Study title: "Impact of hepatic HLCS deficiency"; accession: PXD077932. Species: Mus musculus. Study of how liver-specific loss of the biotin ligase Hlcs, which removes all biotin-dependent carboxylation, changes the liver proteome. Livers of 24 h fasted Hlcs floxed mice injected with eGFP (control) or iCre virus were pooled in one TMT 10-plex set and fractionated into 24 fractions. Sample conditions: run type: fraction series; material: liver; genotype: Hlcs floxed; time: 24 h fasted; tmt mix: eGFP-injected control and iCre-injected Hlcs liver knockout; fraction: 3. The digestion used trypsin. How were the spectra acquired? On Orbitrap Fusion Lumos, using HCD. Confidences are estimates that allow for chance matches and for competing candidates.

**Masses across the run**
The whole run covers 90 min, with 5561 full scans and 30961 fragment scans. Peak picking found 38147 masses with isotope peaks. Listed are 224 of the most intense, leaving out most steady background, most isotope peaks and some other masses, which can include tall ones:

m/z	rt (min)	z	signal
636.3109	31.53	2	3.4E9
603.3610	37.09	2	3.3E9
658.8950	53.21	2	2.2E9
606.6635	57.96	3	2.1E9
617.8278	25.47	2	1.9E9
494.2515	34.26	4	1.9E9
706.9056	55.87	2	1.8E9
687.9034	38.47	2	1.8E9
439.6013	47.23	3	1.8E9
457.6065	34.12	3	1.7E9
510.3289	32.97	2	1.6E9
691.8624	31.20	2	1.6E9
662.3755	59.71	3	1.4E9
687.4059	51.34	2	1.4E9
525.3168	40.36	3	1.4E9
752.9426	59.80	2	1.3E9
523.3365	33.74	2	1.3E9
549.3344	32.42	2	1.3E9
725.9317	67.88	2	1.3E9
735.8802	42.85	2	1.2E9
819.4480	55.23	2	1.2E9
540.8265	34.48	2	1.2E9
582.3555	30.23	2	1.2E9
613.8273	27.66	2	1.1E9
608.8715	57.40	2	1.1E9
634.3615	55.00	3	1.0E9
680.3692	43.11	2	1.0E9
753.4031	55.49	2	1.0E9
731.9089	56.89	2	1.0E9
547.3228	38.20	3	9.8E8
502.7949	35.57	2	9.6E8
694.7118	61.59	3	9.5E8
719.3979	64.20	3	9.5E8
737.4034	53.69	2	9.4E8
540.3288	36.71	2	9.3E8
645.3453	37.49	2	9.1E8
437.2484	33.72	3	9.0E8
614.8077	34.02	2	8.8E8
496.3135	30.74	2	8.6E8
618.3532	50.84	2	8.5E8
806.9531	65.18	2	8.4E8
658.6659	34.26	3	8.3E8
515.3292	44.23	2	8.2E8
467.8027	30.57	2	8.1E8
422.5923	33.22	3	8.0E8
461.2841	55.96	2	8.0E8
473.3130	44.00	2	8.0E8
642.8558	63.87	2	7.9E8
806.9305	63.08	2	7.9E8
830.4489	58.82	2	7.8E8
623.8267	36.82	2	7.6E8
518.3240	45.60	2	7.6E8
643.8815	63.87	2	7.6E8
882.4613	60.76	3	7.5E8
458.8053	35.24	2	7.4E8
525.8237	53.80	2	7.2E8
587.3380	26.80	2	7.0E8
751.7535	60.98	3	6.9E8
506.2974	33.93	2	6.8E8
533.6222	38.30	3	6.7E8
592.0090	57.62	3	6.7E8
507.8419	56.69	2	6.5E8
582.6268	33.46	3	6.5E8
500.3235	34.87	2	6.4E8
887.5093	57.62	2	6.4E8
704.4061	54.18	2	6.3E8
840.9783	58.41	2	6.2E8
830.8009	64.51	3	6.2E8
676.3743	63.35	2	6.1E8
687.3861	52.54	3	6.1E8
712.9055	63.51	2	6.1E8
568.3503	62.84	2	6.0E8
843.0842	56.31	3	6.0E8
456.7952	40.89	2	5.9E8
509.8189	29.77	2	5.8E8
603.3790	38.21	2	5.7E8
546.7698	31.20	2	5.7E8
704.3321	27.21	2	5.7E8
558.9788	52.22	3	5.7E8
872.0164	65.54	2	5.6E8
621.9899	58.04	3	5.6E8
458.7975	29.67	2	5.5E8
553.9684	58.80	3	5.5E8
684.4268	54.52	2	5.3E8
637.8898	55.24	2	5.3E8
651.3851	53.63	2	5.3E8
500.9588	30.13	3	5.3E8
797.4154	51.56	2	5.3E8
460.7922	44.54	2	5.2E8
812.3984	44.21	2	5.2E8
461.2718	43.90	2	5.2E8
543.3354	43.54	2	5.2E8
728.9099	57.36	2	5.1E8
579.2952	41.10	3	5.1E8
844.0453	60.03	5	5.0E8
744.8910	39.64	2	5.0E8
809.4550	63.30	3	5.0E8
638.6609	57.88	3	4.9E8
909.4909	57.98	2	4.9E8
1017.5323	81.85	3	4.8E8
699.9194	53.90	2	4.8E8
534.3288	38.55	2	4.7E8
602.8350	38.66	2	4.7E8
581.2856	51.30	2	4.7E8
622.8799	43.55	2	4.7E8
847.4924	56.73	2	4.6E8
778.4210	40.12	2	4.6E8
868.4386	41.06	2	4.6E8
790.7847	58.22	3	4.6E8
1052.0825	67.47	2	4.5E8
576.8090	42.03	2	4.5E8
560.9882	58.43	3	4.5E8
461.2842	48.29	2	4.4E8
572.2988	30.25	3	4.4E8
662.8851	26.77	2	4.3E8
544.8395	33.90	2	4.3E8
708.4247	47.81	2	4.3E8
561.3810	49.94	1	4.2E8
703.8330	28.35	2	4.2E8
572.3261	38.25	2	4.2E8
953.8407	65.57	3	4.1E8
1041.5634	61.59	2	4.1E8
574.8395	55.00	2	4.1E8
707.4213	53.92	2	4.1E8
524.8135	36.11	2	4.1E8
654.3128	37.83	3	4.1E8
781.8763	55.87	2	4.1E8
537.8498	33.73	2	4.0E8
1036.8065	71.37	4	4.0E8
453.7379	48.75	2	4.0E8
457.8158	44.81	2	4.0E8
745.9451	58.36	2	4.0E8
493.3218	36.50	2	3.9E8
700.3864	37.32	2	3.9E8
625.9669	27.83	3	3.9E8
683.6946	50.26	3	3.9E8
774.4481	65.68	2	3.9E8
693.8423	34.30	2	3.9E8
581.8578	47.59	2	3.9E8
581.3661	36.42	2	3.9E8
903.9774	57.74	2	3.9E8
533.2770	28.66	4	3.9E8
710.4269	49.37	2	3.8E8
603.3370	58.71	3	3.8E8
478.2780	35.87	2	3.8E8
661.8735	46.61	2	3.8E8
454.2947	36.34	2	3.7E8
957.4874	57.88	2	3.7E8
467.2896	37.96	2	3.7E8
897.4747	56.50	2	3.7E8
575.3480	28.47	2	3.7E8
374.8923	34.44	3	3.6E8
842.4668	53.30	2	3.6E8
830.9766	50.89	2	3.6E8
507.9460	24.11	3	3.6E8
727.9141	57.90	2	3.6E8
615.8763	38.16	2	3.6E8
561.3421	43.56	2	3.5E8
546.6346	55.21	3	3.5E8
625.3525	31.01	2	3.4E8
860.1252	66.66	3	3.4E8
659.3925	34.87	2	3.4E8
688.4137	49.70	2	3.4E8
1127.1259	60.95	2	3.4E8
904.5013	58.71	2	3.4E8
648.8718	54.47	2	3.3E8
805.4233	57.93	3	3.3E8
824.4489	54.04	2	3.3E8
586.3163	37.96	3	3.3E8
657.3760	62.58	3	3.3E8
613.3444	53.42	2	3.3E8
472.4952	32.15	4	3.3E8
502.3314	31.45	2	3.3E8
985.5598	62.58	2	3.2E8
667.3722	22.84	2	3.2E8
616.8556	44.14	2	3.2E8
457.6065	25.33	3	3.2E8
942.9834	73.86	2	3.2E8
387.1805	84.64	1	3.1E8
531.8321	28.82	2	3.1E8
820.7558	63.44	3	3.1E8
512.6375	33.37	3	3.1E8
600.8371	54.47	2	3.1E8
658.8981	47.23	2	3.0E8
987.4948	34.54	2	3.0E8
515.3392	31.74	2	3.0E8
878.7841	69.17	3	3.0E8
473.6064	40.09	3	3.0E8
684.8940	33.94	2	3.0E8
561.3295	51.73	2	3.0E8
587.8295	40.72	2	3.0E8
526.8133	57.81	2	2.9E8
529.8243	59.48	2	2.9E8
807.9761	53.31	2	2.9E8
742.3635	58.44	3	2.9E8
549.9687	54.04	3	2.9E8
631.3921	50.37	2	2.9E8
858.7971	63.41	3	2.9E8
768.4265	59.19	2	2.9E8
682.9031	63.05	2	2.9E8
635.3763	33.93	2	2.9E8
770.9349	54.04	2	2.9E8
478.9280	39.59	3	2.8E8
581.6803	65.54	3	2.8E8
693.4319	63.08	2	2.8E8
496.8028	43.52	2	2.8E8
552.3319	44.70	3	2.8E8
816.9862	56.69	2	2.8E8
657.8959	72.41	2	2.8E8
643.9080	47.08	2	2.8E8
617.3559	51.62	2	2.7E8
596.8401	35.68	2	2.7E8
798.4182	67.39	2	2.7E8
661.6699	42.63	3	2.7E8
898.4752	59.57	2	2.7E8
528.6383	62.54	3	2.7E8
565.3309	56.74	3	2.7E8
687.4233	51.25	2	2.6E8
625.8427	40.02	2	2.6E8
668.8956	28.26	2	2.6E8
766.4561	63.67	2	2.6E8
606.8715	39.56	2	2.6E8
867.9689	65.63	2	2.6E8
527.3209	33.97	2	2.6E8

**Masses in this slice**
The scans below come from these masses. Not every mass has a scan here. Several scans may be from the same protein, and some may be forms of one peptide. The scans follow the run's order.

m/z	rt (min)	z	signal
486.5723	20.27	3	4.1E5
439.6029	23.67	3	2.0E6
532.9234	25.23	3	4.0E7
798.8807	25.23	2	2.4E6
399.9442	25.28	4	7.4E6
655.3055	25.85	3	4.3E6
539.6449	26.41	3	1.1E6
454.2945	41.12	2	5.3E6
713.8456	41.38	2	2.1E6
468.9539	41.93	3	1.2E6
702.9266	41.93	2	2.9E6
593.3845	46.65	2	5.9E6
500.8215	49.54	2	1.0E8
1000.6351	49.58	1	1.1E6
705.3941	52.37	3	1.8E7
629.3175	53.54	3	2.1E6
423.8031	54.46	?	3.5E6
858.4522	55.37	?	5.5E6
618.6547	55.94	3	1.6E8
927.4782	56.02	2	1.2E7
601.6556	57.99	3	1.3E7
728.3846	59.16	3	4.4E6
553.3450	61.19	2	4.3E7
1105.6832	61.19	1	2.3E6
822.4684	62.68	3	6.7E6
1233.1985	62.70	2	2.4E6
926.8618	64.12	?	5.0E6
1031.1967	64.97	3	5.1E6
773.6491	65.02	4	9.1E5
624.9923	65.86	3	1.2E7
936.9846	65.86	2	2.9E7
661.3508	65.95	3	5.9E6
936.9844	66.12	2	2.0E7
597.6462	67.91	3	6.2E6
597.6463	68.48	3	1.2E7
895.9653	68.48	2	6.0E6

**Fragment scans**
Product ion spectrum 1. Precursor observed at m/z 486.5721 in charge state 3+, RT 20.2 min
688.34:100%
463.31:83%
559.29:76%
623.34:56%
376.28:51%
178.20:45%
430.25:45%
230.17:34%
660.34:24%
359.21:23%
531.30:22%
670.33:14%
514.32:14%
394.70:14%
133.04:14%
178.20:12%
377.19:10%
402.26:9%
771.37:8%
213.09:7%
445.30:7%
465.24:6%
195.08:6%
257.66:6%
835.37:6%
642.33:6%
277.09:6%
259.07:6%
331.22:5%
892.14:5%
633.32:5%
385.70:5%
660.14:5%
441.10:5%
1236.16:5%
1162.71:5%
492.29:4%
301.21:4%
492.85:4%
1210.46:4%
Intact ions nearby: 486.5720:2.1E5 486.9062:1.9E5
Sequences that fit:
1. (tmt)-EAEEM(ox)C(cam)SK(tmt) [99%]
Source protein: N-alpha-acetyltransferase 15, NatA auxiliary subunit (Naa15, Q80UM3)
Ion assignments:
Imm-C(cam): 133.04
tag ion: 230.17
int EM(ox)-H2O: 259.07
int EM(ox): 277.09
a1: 331.22
b1: 359.21
y1: 376.28
a2: 402.26
b2: 430.25
y2-H2O: 445.30
y2: 463.31
p-CH4SO+++: 465.24
a3: 531.30
b3: 559.29
y3: 623.34
a4: 660.34
b4-H2O: 670.33
b4: 688.34
b5-CH4SO: 771.37
b5: 835.37

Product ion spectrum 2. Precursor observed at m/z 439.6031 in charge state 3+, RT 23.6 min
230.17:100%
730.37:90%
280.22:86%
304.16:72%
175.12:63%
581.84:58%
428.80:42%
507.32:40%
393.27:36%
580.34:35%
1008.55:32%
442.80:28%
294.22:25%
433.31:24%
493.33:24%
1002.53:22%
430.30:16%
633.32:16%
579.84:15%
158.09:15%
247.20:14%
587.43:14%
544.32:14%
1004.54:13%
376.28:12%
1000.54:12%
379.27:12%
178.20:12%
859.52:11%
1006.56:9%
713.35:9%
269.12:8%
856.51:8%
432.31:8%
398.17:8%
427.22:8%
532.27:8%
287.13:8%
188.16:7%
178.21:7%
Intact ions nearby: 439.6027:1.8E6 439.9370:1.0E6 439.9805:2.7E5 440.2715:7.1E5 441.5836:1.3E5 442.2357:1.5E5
Sequences that fit:
1. (tmt)-K(tmt)PTVEER [99%]
Source protein: E3 SUMO-protein ligase RanBP2 (Ranbp2, Q9ERU9)
Ion assignments:
y1-NH3: 158.09
y1: 175.12
tag ion: 230.17
y2-NH3: 287.13
b1++: 294.22
y2: 304.16
b3++: 393.27
int PTVE: 427.22
b4++: 442.80
b5++: 507.32
y4: 532.27
b1: 587.43
y5: 633.32
y6-NH3: 713.35
y6: 730.37

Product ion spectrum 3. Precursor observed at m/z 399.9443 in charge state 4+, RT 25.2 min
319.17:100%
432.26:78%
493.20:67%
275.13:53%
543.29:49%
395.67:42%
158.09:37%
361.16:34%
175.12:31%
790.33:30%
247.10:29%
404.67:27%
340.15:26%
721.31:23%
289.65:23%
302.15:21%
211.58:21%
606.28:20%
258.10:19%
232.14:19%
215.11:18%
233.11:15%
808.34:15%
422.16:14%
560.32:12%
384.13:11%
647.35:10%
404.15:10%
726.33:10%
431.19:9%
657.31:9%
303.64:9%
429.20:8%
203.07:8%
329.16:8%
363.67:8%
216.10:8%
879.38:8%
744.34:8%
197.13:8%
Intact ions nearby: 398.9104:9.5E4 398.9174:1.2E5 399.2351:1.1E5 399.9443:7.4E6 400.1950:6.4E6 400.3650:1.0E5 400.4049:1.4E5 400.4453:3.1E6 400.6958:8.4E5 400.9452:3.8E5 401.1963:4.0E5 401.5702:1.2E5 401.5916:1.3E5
Sequences that fit:
1. HHM(ox)ALDSAASQLSGR [99%]
Source protein: Receptor expression-enhancing protein 6 (Reep6, Q9JM62)
Ion assignments:
y1-NH3: 158.09
y1: 175.12
int DS: 203.07
b3++: 211.58
y2-NH3: 215.11
int SQ: 216.10
y2: 232.14
b4++: 247.10
b2: 275.13
y3-NH3: 302.15
b5++: 303.64
y3: 319.17
b6++: 361.16
b7-H2O++: 395.67
b3-H2O: 404.15
b7++: 404.67
b3: 422.16
b4-CH4SO: 429.20
b8-H2O++: 431.19
y4: 432.26
b4: 493.20
y5-NH3: 543.29
y5: 560.32
b5: 606.28
y6: 647.35
b6-CH4SO: 657.31
b6: 721.31
b7-CH4SO: 744.34
b7-H2O: 790.33
b7: 808.34
b8: 879.38

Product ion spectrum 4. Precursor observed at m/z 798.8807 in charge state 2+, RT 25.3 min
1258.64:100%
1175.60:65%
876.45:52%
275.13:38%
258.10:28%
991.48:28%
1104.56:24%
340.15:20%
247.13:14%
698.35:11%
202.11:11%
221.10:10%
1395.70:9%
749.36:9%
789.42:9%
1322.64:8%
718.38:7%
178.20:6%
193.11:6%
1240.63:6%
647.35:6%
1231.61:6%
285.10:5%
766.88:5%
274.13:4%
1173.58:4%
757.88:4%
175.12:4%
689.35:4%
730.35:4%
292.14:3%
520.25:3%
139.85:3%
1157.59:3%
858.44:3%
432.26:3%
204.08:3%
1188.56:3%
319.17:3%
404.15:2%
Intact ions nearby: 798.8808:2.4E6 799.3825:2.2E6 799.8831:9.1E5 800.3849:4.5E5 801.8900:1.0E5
The same neutral mass as scan 3, in a different charge state and at about the same time. Recurring here: scan 3's b2, y1, y3, y4 and y6.
Sequences that fit:
1. HHM(ox)ALDSAASQLSGR [99%]
Source protein: Receptor expression-enhancing protein 6 (Reep6, Q9JM62)
Ion assignments:
y1: 175.12
a2: 247.13
b2: 275.13
int HM(ox): 285.10
y3: 319.17
b3-H2O: 404.15
y4: 432.26
y6: 647.35
y14-CH4SO++: 698.35
y7: 718.38
y14++: 730.35
p-CH4SO++: 766.88
y8: 789.42
y9-H2O: 858.44
y9: 876.45
y10: 991.48
y11: 1104.56
y12-H2O: 1157.59
y12: 1175.60
y13-CH4SO: 1258.64
y13: 1322.64
y14-CH4SO: 1395.70

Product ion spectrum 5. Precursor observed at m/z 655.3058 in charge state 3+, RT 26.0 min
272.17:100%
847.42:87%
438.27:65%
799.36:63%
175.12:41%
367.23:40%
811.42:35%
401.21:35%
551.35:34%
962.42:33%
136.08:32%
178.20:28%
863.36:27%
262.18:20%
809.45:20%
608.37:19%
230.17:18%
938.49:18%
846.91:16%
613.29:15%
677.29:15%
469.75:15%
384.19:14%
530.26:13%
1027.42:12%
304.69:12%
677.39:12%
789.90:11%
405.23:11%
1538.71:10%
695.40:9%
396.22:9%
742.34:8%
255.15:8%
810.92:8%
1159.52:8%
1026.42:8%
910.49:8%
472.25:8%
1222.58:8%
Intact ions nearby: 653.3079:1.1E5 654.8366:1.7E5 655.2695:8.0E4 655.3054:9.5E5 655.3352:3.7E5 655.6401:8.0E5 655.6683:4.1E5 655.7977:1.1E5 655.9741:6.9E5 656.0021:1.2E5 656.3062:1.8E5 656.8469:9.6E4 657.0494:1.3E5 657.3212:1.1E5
Sequences that fit:
1. (tmt)-HAIGSNEYGEM(ox)EPER [98%]
Source protein: [Pyruvate dehydrogenase [acetyl-transferring]]-phosphatase 2, mitochondrial (Pdp2, Q504M2)
Ion assignments:
Imm-Y: 136.08
y1: 175.12
tag ion: 230.17
b4++: 304.69
b1: 367.23
y3-NH3: 384.19
b6-H2O++: 396.22
y3: 401.21
b6++: 405.23
b2: 438.27
b7++: 469.75
y4: 530.26
b3: 551.35
b4: 608.37
y5-CH4SO: 613.29
y5: 677.29
b5-H2O: 677.39
b5: 695.40
y6-CH4SO: 742.34
y7-CH4SO: 799.36
b6: 809.45
y7: 863.36
a7: 910.49
b7: 938.49
y8-CH4SO: 962.42
y8: 1026.42

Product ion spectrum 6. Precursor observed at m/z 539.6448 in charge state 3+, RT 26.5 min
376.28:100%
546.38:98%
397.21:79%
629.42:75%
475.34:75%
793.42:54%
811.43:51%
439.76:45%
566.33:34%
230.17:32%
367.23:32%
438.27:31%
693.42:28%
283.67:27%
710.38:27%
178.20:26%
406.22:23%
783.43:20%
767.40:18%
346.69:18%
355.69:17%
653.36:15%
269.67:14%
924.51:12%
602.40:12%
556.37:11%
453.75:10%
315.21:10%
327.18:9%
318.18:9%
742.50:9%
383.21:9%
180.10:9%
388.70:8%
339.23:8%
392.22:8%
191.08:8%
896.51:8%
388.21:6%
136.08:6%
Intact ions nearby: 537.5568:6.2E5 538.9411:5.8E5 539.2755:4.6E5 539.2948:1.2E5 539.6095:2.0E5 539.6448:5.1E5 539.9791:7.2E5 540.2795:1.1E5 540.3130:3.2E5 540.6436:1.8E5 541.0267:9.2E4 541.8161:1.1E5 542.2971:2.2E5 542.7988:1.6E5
Sequences that fit:
1. (tmt)-HAQSGTIM(ox)AVK(tmt) [99%]
Source protein: Dual specificity mitogen-activated protein kinase kinase 3 (Map2k3, O09110)
Ion assignments:
tag ion: 230.17
b3++: 283.67
b4-H2O++: 318.18
b4++: 327.18
a1: 339.23
b5-H2O++: 346.69
b5++: 355.69
b1: 367.23
y1: 376.28
b6-H2O++: 397.21
b6++: 406.22
b2: 438.27
b7-H2O++: 453.75
y2: 475.34
y3: 546.38
b3: 566.33
y4-CH4SO: 629.42
b4: 653.36
y4: 693.42
b5: 710.38
y5-CH4SO: 742.50
a6: 783.43
b6-H2O: 793.42
b6: 811.43
a7: 896.51
b7: 924.51

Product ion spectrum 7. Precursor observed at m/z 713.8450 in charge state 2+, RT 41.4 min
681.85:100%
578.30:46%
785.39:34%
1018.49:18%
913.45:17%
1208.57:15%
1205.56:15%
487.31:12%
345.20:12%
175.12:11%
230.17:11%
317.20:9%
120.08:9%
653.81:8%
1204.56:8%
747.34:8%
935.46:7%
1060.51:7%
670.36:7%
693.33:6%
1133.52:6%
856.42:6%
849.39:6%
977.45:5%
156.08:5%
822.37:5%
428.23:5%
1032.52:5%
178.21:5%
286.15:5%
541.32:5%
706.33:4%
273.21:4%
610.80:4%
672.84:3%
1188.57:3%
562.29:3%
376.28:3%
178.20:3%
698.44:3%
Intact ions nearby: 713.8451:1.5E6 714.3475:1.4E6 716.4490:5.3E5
Sequences that fit:
1. (tmt)-DM(ox)IEDAGFQR [99%]
Source protein: 2-methoxy-6-polyprenyl-1,4-benzoquinol methylase, mitochondrial (Coq5, Q9CXI0)
Ion assignments:
Imm-F: 120.08
y1: 175.12
tag ion: 230.17
y2-NH3: 286.15
a1: 317.20
b1: 345.20
b2-CH4SO: 428.23
b3-CH4SO: 541.32
y5: 578.30
b4-CH4SO: 670.36
p-CH4SO++: 681.85
y6: 693.33
b5-CH4SO: 785.39
y7: 822.37
b5: 849.39
b6-CH4SO: 856.42
b7-CH4SO: 913.45
y8: 935.46
b7: 977.45
y9-CH4SO: 1018.49
b8-CH4SO: 1060.51
b9-CH4SO: 1188.57

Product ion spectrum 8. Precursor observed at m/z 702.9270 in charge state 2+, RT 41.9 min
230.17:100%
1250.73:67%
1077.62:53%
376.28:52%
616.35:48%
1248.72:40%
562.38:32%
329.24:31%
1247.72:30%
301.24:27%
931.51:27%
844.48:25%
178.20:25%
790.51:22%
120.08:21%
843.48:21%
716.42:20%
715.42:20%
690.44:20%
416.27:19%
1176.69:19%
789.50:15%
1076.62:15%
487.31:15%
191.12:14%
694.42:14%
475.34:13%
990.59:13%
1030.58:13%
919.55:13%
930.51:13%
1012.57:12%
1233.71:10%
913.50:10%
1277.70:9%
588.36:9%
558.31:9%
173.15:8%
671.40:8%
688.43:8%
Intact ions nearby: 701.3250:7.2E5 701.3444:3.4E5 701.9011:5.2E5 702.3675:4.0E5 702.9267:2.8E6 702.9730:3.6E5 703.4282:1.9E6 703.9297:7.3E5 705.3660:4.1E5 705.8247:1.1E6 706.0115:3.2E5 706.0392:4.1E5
Sequences that fit:
1. (tmt)-VSAEVQSVK(tmt) [99%]
Source protein: Macrophage scavenger receptor types I and II (Msr1, P30204)
Ion assignments:
tag ion: 230.17
a1: 301.24
b1: 329.24
y1: 376.28
b2: 416.27
y2: 475.34
b3: 487.31
y3: 562.38
a4: 588.36
b4: 616.35
y4: 690.44
b5: 715.42
y5: 789.50
b6: 843.48
b7: 930.51
y8: 1076.62

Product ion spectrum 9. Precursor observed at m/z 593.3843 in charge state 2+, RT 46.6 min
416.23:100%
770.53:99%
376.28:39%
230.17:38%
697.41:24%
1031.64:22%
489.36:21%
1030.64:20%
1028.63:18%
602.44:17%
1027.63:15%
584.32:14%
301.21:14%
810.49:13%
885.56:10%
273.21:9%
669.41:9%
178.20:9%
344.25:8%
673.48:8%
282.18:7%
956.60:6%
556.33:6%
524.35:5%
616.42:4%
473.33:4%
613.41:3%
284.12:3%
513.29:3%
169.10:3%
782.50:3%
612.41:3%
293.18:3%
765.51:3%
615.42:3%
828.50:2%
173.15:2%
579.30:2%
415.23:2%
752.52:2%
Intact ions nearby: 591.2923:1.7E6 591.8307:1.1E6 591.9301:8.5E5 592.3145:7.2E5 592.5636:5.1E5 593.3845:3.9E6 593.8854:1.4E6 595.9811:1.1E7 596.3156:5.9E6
Sequences that fit:
1. (tmt)-ADPALIK(tmt) [99%]
Source protein: Glutamyl-tRNA(Gln) amidotransferase subunit B, mitochondrial (Gatb, Q99JT1)
Ion assignments:
int PA: 169.10
tag ion: 230.17
a1: 273.21
int PAL: 282.18
int DPA: 284.12
b1: 301.21
y1: 376.28
b2: 416.23
y2: 489.36
b3: 513.29
a4: 556.33
b4: 584.32
y3: 602.44
a5: 669.41
y4: 673.48
b5: 697.41
y5: 770.53
a6: 782.50
b6: 810.49
y6: 885.56

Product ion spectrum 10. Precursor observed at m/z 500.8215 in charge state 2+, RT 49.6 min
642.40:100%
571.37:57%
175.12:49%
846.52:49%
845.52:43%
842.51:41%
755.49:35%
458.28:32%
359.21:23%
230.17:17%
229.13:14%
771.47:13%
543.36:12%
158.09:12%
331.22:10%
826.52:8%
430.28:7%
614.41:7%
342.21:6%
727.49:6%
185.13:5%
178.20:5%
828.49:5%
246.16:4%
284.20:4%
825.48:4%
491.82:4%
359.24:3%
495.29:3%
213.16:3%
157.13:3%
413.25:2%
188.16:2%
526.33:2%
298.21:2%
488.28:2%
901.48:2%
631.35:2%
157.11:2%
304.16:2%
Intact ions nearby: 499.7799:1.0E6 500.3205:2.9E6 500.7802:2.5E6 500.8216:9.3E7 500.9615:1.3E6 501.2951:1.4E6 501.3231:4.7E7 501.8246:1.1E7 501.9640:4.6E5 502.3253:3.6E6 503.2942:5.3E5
Sequences that fit:
1. (tmt)-EVLALAR [99%]
Source protein: L-gulonolactone oxidase (Gulo, P58710)
Ion assignments:
y1-H2O: 157.11
int LA-CO: 157.13
y1-NH3: 158.09
y1: 175.12
int LA: 185.13
int VL: 213.16
y2-NH3: 229.13
tag ion: 230.17
y2: 246.16
int VLA: 284.20
int LAL: 298.21
a1: 331.22
y3-NH3: 342.21
b1: 359.21
y3: 359.24
y4-NH3: 413.25
b2: 458.28
p-H2O++: 491.82
y5-NH3: 526.33
y5: 543.36
b3: 571.37
a4: 614.41
b4: 642.40
a5: 727.49
b5: 755.49
b6: 826.52

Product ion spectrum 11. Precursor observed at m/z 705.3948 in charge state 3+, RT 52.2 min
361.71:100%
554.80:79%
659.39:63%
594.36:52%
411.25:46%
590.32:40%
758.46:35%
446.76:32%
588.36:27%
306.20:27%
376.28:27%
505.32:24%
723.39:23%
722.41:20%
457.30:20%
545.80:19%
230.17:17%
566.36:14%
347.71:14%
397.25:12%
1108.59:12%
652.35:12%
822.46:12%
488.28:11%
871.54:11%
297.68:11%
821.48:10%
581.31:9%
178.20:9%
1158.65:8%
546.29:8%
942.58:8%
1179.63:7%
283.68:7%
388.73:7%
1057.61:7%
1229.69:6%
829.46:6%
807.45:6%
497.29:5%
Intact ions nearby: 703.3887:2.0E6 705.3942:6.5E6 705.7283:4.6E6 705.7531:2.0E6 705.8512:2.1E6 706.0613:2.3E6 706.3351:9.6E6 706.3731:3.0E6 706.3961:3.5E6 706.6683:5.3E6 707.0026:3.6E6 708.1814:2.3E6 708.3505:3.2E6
Sequences that fit:
1. (tmt)-GLGHQVATDALVAM(ox)EK(tmt) [99%]
Source protein: RNA-splicing ligase RtcB homolog (Rtcb, Q99LF4)
Ion assignments:
tag ion: 230.17
b4++: 297.68
b5++: 361.71
y1: 376.28
b6++: 411.25
b7++: 446.76
b3: 457.30
b8++: 497.29
y2: 505.32
b9-H2O++: 545.80
b9-NH3++: 546.29
b9++: 554.80
a4: 566.36
b10-H2O++: 581.31
y3-CH4SO: 588.36
b10++: 590.32
b4: 594.36
y3: 652.35
y4-CH4SO: 659.39
b5: 722.41
y4: 723.39
y5-CH4SO: 758.46
b6: 821.48
y5: 822.46
y6-CH4SO: 871.54
y7-CH4SO: 942.58
y8-CH4SO: 1057.61
b9: 1108.59
y9-CH4SO: 1158.65
b10: 1179.63
y10-CH4SO: 1229.69

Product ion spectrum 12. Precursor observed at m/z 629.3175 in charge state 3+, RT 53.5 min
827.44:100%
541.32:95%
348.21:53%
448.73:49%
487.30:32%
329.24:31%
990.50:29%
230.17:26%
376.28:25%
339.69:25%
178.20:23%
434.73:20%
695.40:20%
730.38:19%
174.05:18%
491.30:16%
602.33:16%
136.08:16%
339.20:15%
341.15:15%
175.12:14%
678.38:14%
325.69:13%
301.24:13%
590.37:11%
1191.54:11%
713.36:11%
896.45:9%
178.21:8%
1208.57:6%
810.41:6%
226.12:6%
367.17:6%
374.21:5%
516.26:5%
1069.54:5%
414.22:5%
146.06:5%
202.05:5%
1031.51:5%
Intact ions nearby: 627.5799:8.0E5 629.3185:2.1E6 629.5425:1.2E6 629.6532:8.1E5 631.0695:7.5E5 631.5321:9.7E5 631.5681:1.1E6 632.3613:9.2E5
Sequences that fit:
1. (tmt)-VPDHW(diox)YPQDLQAR [90%]
Source protein: Glutathione S-transferase theta-1 (Gstt1, Q64471)
Ion assignments:
Imm-Y: 136.08
y1: 175.12
int PQ: 226.12
tag ion: 230.17
a1: 301.24
b1: 329.24
b4++: 339.69
int PQD: 341.15
y3: 374.21
y7++: 414.22
b5++: 448.73
y4: 487.30
b3: 541.32
y5: 602.33
b4: 678.38
y6-NH3: 713.36
y6: 730.38
y7-NH3: 810.41
y7: 827.44
b5: 896.45
y8: 990.50
y9-NH3: 1191.54
y9: 1208.57

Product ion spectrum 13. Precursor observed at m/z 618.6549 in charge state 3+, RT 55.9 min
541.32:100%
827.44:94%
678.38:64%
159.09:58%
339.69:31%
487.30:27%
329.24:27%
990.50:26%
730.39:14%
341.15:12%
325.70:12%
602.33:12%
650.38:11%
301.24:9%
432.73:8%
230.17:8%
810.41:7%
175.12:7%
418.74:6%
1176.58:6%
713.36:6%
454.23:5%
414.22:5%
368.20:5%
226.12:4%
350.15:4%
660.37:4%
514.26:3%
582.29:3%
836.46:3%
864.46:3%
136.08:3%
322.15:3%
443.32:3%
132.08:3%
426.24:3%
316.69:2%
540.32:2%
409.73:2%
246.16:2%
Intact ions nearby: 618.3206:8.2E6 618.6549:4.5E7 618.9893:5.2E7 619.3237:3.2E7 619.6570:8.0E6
Relative to scan 12, this peptide measures about 31.99 Da lighter. Recurring here: scan 12's b4++, y1, y4, y5, y6, y7, y7++ and y8. Moved by the same mass, divided by the ion's charge: scan 12's b5 to 864.46, b5++ to 432.73, y9 to 1176.58.
Sequences that fit:
1. (tmt)-VPDHWYPQDLQAR [99%]
Source protein: Glutathione S-transferase theta-1 (Gstt1, Q64471)
Ion assignments:
Imm-Y: 136.08
Imm-W: 159.09
y1: 175.12
int PQ: 226.12
tag ion: 230.17
y2: 246.16
a1: 301.24
b1: 329.24
b4++: 339.69
int PQD: 341.15
int PDH: 350.15
y7++: 414.22
b5++: 432.73
int PQDL: 454.23
y4: 487.30
b6++: 514.26
b3: 541.32
int PQDLQ: 582.29
y5: 602.33
a4: 650.38
b4-H2O: 660.37
b4: 678.38
y6-NH3: 713.36
y6: 730.39
y7-NH3: 810.41
y7: 827.44
a5: 836.46
b5: 864.46
y8: 990.50
y9: 1176.58

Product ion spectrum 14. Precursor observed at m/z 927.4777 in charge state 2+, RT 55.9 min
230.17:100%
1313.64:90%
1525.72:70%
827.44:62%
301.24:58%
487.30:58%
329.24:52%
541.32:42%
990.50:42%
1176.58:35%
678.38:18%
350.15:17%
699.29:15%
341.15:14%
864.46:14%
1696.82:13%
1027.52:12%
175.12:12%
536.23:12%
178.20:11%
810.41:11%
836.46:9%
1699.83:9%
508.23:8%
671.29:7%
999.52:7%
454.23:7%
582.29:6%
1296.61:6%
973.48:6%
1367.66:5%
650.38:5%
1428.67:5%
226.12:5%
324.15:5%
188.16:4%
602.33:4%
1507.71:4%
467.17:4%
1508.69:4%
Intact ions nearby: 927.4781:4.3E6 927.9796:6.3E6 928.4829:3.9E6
The same neutral mass as scan 13, at another charge and at about the same time. Shared peaks include scan 13's b4, b5, y1, y4, y5, y7, y8 and y9.
Sequences that fit:
1. (tmt)-VPDHWYPQDLQAR [99%]
Source protein: Glutathione S-transferase theta-1 (Gstt1, Q64471)
Ion assignments:
y1: 175.12
int PQ: 226.12
tag ion: 230.17
a1: 301.24
int HW: 324.15
b1: 329.24
int PQD: 341.15
int PDH: 350.15
int PQDL: 454.23
y4: 487.30
int PDHW: 536.23
b3: 541.32
int PQDLQ: 582.29
y5: 602.33
a4: 650.38
b4: 678.38
int PDHWY: 699.29
y7-NH3: 810.41
y7: 827.44
a5: 836.46
b5: 864.46
y8-NH3: 973.48
y8: 990.50
a6: 999.52
b6: 1027.52
y9: 1176.58
y10-NH3: 1296.61
y10: 1313.64
b9: 1367.66
y11: 1428.67
y12-H2O: 1507.71
y12-NH3: 1508.69
y12: 1525.72

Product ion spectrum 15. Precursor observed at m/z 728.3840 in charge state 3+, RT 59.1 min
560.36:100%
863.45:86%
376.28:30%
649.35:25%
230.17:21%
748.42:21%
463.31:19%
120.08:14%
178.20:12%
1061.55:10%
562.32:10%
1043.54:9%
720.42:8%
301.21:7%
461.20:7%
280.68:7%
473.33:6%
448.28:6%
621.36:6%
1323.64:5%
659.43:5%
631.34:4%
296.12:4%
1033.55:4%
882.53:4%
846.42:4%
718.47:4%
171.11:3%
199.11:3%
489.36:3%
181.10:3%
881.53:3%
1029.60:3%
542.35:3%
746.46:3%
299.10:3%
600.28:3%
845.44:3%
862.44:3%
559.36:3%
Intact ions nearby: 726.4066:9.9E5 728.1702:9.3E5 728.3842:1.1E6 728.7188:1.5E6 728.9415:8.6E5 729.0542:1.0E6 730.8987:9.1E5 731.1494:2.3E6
Sequences that fit:
1. (tmt)-AFNSVDPTFDNSVPSK(tmt) [99%]
Source protein: DnaJ homolog subfamily C member 2 (Dnajc2, P54103)
Ion assignments:
Imm-F: 120.08
int PT-CO: 171.11
int PT-H2O: 181.10
int PT: 199.11
tag ion: 230.17
y3++: 280.68
b1: 301.21
y1: 376.28
b2: 448.28
int DPTF: 461.20
y2: 463.31
y3-H2O: 542.35
y3: 560.36
b3: 562.32
a4: 621.36
b4-H2O: 631.34
b4: 649.35
y4: 659.43
a5: 720.42
y5: 746.46
b5: 748.42
b6-H2O: 845.44
b6-NH3: 846.42
b6: 863.45
a8: 1033.55
b8-H2O: 1043.54
b8: 1061.55
b10: 1323.64

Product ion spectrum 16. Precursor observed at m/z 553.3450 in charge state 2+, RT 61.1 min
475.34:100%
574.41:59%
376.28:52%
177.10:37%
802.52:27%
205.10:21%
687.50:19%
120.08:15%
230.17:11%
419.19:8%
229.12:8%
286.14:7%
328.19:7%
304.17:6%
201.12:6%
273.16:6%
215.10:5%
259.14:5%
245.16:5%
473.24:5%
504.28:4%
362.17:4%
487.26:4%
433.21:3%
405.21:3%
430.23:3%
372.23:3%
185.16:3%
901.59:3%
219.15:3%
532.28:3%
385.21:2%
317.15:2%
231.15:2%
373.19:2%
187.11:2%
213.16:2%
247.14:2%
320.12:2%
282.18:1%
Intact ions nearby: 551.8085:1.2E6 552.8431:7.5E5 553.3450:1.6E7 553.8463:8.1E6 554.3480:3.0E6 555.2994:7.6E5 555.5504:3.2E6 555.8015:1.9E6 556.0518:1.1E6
Sequences that fit:
1. GFVDLVVK(tmt) [99%]
Source protein: NADH-cytochrome b5 reductase 3 (Cyb5r3, Q9DCN2)
Ion assignments:
Imm-F: 120.08
a2: 177.10
int LV-CO: 185.16
int VD-CO: 187.11
int DL-CO: 201.12
b2: 205.10
int LV: 213.16
int VD: 215.10
int FV-CO: 219.15
int DL: 229.12
tag ion: 230.17
int FV: 247.14
b3: 304.17
int VDL: 328.19
int FVD: 362.17
y1: 376.28
b4: 419.19
y2: 475.34
a5: 504.28
b5: 532.28
y3: 574.41
y4: 687.50
y5: 802.52
y6: 901.59

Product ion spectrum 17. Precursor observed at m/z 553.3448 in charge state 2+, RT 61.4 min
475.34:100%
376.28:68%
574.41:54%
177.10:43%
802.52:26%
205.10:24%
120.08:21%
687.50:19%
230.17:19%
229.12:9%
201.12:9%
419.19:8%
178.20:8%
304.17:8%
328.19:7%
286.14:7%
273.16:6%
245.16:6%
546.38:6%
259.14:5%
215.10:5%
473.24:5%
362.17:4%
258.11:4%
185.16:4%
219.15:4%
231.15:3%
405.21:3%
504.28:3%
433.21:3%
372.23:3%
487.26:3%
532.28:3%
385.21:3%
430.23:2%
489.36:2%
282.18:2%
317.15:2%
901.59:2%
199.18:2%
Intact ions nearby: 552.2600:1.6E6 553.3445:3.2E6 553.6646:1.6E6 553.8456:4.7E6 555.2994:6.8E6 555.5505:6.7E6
The same precursor as scan 16 and at about the same time. Shared peaks include that scan's b4, b5, y1, y2, y3, y4, y5 and y6.
Sequences that fit:
1. GFVDLVVK(tmt) [99%]
Source protein: NADH-cytochrome b5 reductase 3 (Cyb5r3, Q9DCN2)
Ion assignments:
Imm-F: 120.08
a2: 177.10
int DL-CO: 201.12
b2: 205.10
int VD: 215.10
int DL: 229.12
tag ion: 230.17
b3: 304.17
int VDL: 328.19
int FVD: 362.17
y1: 376.28
b4: 419.19
y2: 475.34
a5: 504.28
b5: 532.28
y3: 574.41
y4: 687.50
y5: 802.52
y6: 901.59

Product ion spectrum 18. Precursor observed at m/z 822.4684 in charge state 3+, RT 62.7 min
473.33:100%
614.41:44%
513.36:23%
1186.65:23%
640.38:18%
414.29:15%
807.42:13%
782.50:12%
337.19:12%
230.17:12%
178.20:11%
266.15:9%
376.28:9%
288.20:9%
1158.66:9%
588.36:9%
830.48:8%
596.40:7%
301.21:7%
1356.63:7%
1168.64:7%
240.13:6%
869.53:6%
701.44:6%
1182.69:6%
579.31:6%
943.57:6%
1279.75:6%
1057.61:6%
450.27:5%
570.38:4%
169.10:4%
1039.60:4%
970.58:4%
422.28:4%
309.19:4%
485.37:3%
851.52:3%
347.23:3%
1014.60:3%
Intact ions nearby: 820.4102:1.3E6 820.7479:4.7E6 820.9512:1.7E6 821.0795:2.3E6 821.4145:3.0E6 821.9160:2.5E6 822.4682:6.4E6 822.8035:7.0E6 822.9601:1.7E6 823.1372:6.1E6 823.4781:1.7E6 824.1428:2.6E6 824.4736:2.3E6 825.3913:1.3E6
Sequences that fit:
1. (tmt)-ALVTPASTSEPPAALELDPK(tmt) [99%]
Source protein: Receptor expression-enhancing protein 6 (Reep6, Q9JM62)
Ion assignments:
int PA: 169.10
tag ion: 230.17
int PAA: 240.13
int PPA: 266.15
b1: 301.21
int PPAA: 337.19
y1: 376.28
b2: 414.29
int PPAAL: 450.27
y2: 473.33
a3: 485.37
b3: 513.36
int PPAALE: 579.31
y3: 588.36
b4-H2O: 596.40
b4: 614.41
y10++: 640.38
y4: 701.44
b6: 782.50
y5: 830.48
b7-H2O: 851.52
b7: 869.53
y6: 943.57
b8: 970.58
y7: 1014.60
b9-H2O: 1039.60
b9: 1057.61
a10: 1158.66
b10-H2O: 1168.64
y9: 1182.69
b10: 1186.65
y10: 1279.75

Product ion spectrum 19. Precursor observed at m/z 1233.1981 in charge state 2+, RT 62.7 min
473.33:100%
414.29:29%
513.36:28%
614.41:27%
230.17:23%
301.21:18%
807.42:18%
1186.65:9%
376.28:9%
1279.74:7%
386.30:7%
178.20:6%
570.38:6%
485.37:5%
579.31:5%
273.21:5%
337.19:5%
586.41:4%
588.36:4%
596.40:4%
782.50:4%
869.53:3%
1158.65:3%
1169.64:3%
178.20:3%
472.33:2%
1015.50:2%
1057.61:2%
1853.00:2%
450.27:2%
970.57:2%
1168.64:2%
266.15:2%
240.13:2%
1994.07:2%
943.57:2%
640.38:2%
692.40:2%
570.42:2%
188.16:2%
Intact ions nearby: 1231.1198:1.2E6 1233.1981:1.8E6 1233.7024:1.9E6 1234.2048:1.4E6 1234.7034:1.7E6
Same neutral mass as scan 18, at another charge and at about the same time. Recurring here: that scan's b9, b10, y1, y2, y3, y6, y10 and y10++.
Sequences that fit:
1. (tmt)-ALVTPASTSEPPAALELDPK(tmt) [99%]
Source protein: Receptor expression-enhancing protein 6 (Reep6, Q9JM62)
Ion assignments:
tag ion: 230.17
int PAA: 240.13
int PPA: 266.15
a1: 273.21
b1: 301.21
int PPAA: 337.19
y1: 376.28
a2: 386.30
b2: 414.29
int PPAAL: 450.27
y2: 473.33
a3: 485.37
b3: 513.36
int PPAALE: 579.31
a4: 586.41
y3: 588.36
b4-H2O: 596.40
b4: 614.41
y10++: 640.38
b6: 782.50
b7: 869.53
y6: 943.57
b8: 970.57
b9: 1057.61
a10: 1158.65
b10-H2O: 1168.64
b10-H2O isotope: 1169.64
b10: 1186.65
y10: 1279.74

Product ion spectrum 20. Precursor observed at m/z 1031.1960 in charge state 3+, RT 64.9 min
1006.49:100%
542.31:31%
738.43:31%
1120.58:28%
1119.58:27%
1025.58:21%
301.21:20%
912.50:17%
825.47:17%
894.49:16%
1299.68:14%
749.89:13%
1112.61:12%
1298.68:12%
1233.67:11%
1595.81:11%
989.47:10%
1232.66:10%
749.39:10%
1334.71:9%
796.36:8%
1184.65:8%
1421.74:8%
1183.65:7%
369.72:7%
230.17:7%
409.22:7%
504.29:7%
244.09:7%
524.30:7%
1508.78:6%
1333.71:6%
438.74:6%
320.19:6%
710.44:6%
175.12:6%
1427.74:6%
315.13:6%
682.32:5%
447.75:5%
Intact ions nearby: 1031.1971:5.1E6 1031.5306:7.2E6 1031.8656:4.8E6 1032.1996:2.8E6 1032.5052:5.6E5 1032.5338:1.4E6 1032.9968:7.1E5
Sequences that fit:
1. (tmt)-APGSPVSSLSADQASSSTLLPLNSGEFSR [99%]
Source protein: Tether containing UBX domain for GLUT4 (Aspscr1, Q8VBT9)
Ion assignments:
y1: 175.12
tag ion: 230.17
int DQ: 244.09
b1: 301.21
int ADQ: 315.13
y3: 409.22
b4-H2O: 524.30
b4: 542.31
y6: 682.32
a6: 710.44
b6: 738.43
y7: 796.36
b7: 825.47
b8-H2O: 894.49
b8: 912.50
y9-NH3: 989.47
y9: 1006.49
b9: 1025.58
b10: 1112.61
y10: 1119.58
y10 isotope: 1120.58
b11: 1183.65
b11 isotope: 1184.65
y11: 1232.66
y11 isotope: 1233.67
b12: 1298.68
b12 isotope: 1299.68
y12: 1333.71
y12 isotope: 1334.71

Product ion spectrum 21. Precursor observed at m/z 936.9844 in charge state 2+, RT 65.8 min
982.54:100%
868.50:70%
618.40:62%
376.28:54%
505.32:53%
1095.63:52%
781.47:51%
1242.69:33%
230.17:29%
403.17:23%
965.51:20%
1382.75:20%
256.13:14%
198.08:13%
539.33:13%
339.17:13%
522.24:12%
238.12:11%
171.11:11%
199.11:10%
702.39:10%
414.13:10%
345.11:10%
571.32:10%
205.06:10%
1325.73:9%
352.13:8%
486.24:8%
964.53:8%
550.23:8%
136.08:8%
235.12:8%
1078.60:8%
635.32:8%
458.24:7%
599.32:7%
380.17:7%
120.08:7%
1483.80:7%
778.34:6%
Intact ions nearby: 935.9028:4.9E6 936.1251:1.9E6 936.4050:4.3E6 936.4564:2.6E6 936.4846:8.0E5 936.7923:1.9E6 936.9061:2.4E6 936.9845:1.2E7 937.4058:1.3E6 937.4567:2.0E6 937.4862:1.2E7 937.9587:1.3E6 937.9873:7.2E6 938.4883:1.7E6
Sequences that fit:
1. LDPTGM(ox)FLNSYLEK(tmt) [95%]
Source protein: L-gulonolactone oxidase (Gulo, P58710)
Ion assignments:
Imm-F: 120.08
Imm-Y: 136.08
int PT-CO: 171.11
int PT: 199.11
int GM(ox): 205.06
tag ion: 230.17
int PTG-H2O: 238.12
int PTG: 256.13
int GM(ox)F: 352.13
y1: 376.28
int PTGM(ox): 403.17
y2: 505.32
int M(ox)FLN: 522.24
int PTGM(ox)F: 550.23
y3: 618.40
b7: 778.34
y4: 781.47
y5: 868.50
y6-H2O: 964.53
y6-NH3: 965.51
y6: 982.54
y7-NH3: 1078.60
y7: 1095.63
y8: 1242.69
y9-CH4SO: 1325.73
y10-CH4SO: 1382.75
y11-CH4SO: 1483.80

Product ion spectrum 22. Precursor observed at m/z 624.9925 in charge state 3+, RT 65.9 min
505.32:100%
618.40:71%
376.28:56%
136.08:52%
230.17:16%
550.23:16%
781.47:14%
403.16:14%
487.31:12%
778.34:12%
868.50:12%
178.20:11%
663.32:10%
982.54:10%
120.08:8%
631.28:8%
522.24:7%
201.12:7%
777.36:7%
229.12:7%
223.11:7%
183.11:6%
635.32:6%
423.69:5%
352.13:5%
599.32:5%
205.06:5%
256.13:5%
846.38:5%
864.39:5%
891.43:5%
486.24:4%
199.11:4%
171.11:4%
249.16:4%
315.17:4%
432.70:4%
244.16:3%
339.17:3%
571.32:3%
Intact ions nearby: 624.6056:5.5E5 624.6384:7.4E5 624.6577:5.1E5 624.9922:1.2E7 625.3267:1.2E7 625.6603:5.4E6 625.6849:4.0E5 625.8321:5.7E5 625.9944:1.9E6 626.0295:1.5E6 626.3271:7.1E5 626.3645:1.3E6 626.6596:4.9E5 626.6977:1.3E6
The same neutral mass as scan 21, in a different charge state and at about the same time. Shared peaks include scan 21's b7, y1, y2, y3, y4, y5 and y6.
Sequences that fit:
1. LDPTGM(ox)FLNSYLEK(tmt) [95%]
Source protein: L-gulonolactone oxidase (Gulo, P58710)
Ion assignments:
Imm-F: 120.08
Imm-Y: 136.08
int PT-CO: 171.11
int PT: 199.11
a2: 201.12
int GM(ox): 205.06
b2: 229.12
tag ion: 230.17
y2-H2O++: 244.16
int PTG: 256.13
int LNS: 315.17
int GM(ox)F: 352.13
y1: 376.28
int PTGM(ox): 403.16
y2-H2O: 487.31
y2: 505.32
int M(ox)FLN: 522.24
int PTGM(ox)F: 550.23
y3: 618.40
b6: 631.28
int PTGM(ox)FL: 663.32
b7: 778.34
y4: 781.47
y5: 868.50
b8: 891.43
y6: 982.54

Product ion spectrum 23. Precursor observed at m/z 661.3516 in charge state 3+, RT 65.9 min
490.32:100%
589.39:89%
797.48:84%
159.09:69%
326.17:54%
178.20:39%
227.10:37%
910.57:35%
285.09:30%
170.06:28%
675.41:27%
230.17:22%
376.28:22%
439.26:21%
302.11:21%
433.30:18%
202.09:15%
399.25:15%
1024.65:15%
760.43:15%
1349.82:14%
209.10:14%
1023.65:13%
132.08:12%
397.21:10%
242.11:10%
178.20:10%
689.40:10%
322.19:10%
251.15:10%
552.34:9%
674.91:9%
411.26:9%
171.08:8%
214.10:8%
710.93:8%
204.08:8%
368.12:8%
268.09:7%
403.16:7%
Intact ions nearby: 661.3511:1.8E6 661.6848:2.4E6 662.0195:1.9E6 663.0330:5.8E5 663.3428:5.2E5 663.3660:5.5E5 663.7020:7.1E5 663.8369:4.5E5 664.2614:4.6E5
Sequences that fit:
1. WDTC(cam)APEVILHAVGGK(tmt) [99%]
Source protein: 3'(2'),5'-bisphosphate nucleotidase 1 (Bpnt1, Q9Z0S1)
Ion assignments:
Imm-W: 159.09
int HA: 209.10
int PE: 227.10
tag ion: 230.17
int LH: 251.15
b2: 302.11
int LHA: 322.19
int PEV: 326.17
y1: 376.28
int APEV: 397.21
y6++: 399.25
b3: 403.16
y2: 433.30
int PEVI: 439.26
y3: 490.32
int PEVIL: 552.34
y4: 589.39
y11++: 674.91
int PEVILH: 689.40
y6: 797.48
y7: 910.57
y8: 1023.65
y8 isotope: 1024.65

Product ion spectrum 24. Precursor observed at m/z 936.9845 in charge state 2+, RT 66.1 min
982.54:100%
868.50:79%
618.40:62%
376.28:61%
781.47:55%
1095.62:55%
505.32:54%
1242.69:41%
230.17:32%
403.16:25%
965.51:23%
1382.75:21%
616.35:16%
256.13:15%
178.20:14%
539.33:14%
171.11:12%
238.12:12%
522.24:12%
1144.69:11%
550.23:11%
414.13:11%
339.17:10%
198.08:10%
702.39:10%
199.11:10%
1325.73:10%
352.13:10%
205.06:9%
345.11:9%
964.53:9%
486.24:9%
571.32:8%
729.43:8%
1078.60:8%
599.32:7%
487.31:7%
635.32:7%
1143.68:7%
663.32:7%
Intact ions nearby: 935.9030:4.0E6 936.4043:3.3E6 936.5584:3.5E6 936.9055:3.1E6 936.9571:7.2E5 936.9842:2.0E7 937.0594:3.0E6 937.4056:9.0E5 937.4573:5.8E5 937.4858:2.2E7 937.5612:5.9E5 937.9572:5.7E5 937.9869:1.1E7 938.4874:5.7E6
The same precursor as scan 21 and at about the same time. Recurring here: scan 21's y1, y2, y3, y4, y5, y6, y7 and y8.
Sequences that fit:
1. LDPTGM(ox)FLNSYLEK(tmt) [95%]
Source protein: L-gulonolactone oxidase (Gulo, P58710)
Ion assignments:
int PT-CO: 171.11
int PT: 199.11
int GM(ox): 205.06
tag ion: 230.17
int PTG-H2O: 238.12
int PTG: 256.13
int GM(ox)F: 352.13
y1: 376.28
int PTGM(ox): 403.16
y2-H2O: 487.31
y2: 505.32
int M(ox)FLN: 522.24
int PTGM(ox)F: 550.23
y3: 618.40
int PTGM(ox)FL: 663.32
y4: 781.47
y5: 868.50
y6-H2O: 964.53
y6-NH3: 965.51
y6: 982.54
y7-NH3: 1078.60
y7: 1095.62
y8: 1242.69
y9-CH4SO: 1325.73
y10-CH4SO: 1382.75

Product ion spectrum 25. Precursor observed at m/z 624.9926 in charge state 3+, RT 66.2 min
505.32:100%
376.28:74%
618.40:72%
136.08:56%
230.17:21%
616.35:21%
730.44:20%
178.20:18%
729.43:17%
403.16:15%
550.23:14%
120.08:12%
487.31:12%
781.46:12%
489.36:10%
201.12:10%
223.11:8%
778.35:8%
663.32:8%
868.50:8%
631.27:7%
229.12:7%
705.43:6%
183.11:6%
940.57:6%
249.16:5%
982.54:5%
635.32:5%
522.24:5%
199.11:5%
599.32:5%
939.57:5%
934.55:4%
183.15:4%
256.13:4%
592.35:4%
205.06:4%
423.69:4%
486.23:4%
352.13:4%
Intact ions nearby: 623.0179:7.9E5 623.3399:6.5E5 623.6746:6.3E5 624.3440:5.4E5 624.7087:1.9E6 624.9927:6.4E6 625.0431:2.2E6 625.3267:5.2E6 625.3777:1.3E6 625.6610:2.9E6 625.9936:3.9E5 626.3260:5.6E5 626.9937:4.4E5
The same precursor as scan 22 and at about the same time. The peaks in common include that scan's b6, b7, y1, y2, y3, y4, y5 and y6.
Sequences that fit:
1. LDPTGM(ox)FLNSYLEK(tmt) [95%]
Source protein: L-gulonolactone oxidase (Gulo, P58710)
Ion assignments:
Imm-F: 120.08
Imm-Y: 136.08
int PT: 199.11
a2: 201.12
int GM(ox): 205.06
b2: 229.12
tag ion: 230.17
int PTG: 256.13
int GM(ox)F: 352.13
y1: 376.28
int PTGM(ox): 403.16
y2-H2O: 487.31
y2: 505.32
int M(ox)FLN: 522.24
int PTGM(ox)F: 550.23
y3: 618.40
b6: 631.27
int PTGM(ox)FL: 663.32
b7: 778.35
y4: 781.46
y5: 868.50
y6: 982.54

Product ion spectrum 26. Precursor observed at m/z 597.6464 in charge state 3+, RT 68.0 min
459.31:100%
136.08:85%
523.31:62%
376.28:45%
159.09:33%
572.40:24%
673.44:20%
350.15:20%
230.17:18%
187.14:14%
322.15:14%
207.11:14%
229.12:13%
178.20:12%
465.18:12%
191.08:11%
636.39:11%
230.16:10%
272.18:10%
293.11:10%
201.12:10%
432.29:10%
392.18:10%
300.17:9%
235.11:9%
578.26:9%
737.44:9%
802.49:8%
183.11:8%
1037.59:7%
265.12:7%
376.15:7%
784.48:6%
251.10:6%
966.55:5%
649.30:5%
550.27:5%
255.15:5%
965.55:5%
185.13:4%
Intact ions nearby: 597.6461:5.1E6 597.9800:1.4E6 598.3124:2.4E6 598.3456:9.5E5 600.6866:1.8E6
Sequences that fit:
1. LDYWLAYETIM(ox)K(tmt) [99%]
Source protein: L-gulonolactone oxidase (Gulo, P58710)
Ion assignments:
Imm-Y: 136.08
Imm-W: 159.09
int LA: 185.13
a2: 201.12
int AY-CO: 207.11
b2: 229.12
tag ion: 230.17
int AY: 235.11
int YE-CO: 265.12
int WL-CO: 272.18
int YE: 293.11
int WL: 300.17
int YW-CO: 322.15
int YW: 350.15
y1: 376.28
b3: 392.18
y2-CH4SO: 459.31
int DYW: 465.18
y2: 523.31
a4: 550.27
y3-CH4SO: 572.40
b4: 578.26
y3: 636.39
y4-CH4SO: 673.44
y4: 737.44
y5-CH4SO: 802.49
y6-CH4SO: 965.55
y6-CH4SO isotope: 966.55

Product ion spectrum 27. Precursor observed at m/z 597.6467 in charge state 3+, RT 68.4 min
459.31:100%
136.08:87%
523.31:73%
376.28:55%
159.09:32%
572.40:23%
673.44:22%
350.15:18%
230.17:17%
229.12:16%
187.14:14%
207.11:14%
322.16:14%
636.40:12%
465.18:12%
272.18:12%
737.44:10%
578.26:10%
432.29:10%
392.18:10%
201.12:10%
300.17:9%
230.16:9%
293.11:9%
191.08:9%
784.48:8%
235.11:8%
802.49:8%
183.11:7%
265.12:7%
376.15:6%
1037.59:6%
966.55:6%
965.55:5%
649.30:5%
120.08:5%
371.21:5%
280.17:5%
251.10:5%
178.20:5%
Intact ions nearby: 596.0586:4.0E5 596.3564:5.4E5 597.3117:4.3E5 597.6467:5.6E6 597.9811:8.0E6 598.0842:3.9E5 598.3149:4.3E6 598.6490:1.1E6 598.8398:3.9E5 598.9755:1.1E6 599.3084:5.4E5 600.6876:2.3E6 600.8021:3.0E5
Same precursor as scan 26 and at about the same time. Shared peaks include that scan's b2, b3, b4, y1, y2, y3 and y4.
Sequences that fit:
1. LDYWLAYETIM(ox)K(tmt) [99%]
Source protein: L-gulonolactone oxidase (Gulo, P58710)
Ion assignments:
Imm-Y: 136.08
Imm-W: 159.09
a2: 201.12
int AY-CO: 207.11
b2: 229.12
tag ion: 230.17
int AY: 235.11
int YE-CO: 265.12
int WL-CO: 272.18
int YE: 293.11
int WL: 300.17
int YW-CO: 322.16
int YW: 350.15
int WLA: 371.21
y1: 376.28
b3: 392.18
y2-CH4SO: 459.31
int DYW: 465.18
y2: 523.31
y3-CH4SO: 572.40
b4: 578.26
y3: 636.40
y4-CH4SO: 673.44
y4: 737.44
y5-CH4SO: 802.49
y6-CH4SO: 965.55
y6-CH4SO isotope: 966.55

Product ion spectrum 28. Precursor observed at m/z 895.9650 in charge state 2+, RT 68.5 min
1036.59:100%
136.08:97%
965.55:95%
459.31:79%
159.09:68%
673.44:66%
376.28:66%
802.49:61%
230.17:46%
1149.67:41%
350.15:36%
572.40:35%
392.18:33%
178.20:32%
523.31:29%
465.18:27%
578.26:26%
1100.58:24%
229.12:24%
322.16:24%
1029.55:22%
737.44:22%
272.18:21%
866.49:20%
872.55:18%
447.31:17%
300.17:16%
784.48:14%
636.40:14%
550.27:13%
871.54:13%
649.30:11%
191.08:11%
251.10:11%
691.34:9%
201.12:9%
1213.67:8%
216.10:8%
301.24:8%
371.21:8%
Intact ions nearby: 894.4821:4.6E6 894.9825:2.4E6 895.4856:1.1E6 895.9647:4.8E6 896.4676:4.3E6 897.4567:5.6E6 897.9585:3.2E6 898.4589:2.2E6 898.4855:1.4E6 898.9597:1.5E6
The same neutral mass as scan 26, in a different charge state and at about the same time. Recurring here: scan 26's b2, b3, b4, y1, y2, y3 and y4.
Sequences that fit:
1. LDYWLAYETIM(ox)K(tmt) [99%]
Source protein: L-gulonolactone oxidase (Gulo, P58710)
Ion assignments:
Imm-Y: 136.08
Imm-W: 159.09
a2: 201.12
b2: 229.12
tag ion: 230.17
int WLA: 371.21
y1: 376.28
b3: 392.18
y2-CH4SO: 459.31
int DYW: 465.18
y2: 523.31
a4: 550.27
y3-CH4SO: 572.40
b4: 578.26
y3: 636.40
y4-CH4SO: 673.44
b5: 691.34
y4: 737.44
y5-CH4SO: 802.49
y5: 866.49
y6-CH4SO: 965.55
y6: 1029.55
y7-CH4SO: 1036.59
y7: 1100.58
y8-CH4SO: 1149.67
y8: 1213.67

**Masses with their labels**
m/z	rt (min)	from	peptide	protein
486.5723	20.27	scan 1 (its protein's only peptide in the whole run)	(tmt)-EAEEM(ox)C(cam)SK(tmt)	Naa15 (rests on one peptide)
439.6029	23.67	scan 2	(tmt)-K(tmt)PTVEER	Ranbp2
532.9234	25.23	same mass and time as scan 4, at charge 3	HHM(ox)ALDSAASQLSGR	Reep6
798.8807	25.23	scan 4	HHM(ox)ALDSAASQLSGR	Reep6
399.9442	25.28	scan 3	HHM(ox)ALDSAASQLSGR	Reep6
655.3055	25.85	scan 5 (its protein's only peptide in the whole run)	(tmt)-HAIGSNEYGEM(ox)EPER	Pdp2 (rests on one peptide)
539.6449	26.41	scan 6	(tmt)-HAQSGTIM(ox)AVK(tmt)	Map2k3
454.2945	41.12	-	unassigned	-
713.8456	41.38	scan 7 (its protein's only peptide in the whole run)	(tmt)-DM(ox)IEDAGFQR	Coq5 (rests on one peptide)
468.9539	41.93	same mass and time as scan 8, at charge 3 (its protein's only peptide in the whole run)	(tmt)-VSAEVQSVK(tmt)	Msr1 (rests on one peptide)
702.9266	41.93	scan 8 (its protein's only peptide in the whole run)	(tmt)-VSAEVQSVK(tmt)	Msr1 (rests on one peptide)
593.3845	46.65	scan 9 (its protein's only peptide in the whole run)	(tmt)-ADPALIK(tmt)	Gatb (rests on one peptide)
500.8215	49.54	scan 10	(tmt)-EVLALAR	Gulo
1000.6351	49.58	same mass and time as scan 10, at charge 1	(tmt)-EVLALAR	Gulo
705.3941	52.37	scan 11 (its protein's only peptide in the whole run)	(tmt)-GLGHQVATDALVAM(ox)EK(tmt)	Rtcb (rests on one peptide)
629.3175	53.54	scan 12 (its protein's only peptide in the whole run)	(tmt)-VPDHW(diox)YPQDLQAR	Gstt1 (rests on one peptide)
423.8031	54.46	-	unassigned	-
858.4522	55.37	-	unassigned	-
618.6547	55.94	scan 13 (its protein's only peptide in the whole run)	(tmt)-VPDHWYPQDLQAR	Gstt1 (rests on one peptide)
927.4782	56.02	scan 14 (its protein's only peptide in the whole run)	(tmt)-VPDHWYPQDLQAR	Gstt1 (rests on one peptide)
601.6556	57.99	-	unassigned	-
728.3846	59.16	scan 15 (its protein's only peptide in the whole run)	(tmt)-AFNSVDPTFDNSVPSK(tmt)	Dnajc2 (rests on one peptide)
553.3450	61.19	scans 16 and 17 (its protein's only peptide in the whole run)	GFVDLVVK(tmt)	Cyb5r3 (rests on one peptide)
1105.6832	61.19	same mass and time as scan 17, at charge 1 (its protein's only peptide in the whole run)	GFVDLVVK(tmt)	Cyb5r3 (rests on one peptide)
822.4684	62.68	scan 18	(tmt)-ALVTPASTSEPPAALELDPK(tmt)	Reep6
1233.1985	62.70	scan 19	(tmt)-ALVTPASTSEPPAALELDPK(tmt)	Reep6
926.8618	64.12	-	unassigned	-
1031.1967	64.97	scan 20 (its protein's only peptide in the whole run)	(tmt)-APGSPVSSLSADQASSSTLLPLNSGEFSR	Aspscr1 (rests on one peptide)
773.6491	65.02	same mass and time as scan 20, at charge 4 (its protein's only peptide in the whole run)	(tmt)-APGSPVSSLSADQASSSTLLPLNSGEFSR	Aspscr1 (rests on one peptide)
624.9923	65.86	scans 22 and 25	LDPTGM(ox)FLNSYLEK(tmt)	Gulo
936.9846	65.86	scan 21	LDPTGM(ox)FLNSYLEK(tmt)	Gulo
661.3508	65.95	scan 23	WDTC(cam)APEVILHAVGGK(tmt)	Bpnt1
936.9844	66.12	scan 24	LDPTGM(ox)FLNSYLEK(tmt)	Gulo
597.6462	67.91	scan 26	LDYWLAYETIM(ox)K(tmt)	Gulo
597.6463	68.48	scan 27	LDYWLAYETIM(ox)K(tmt)	Gulo
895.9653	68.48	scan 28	LDYWLAYETIM(ox)K(tmt)	Gulo

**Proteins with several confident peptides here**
- Scans 3, 4, 18 and 19: 2 peptides of Receptor expression-enhancing protein 6 (Reep6, Q9JM62). These scans cover residues 147-161 and 182-201 of its 201 residues.
- Scans 10, 21, 22, 24, 25, 26, 27 and 28: 3 peptides of L-gulonolactone oxidase (Gulo, P58710). These scans cover residues 35-41, 377-388 and 424-437 of its 440 residues.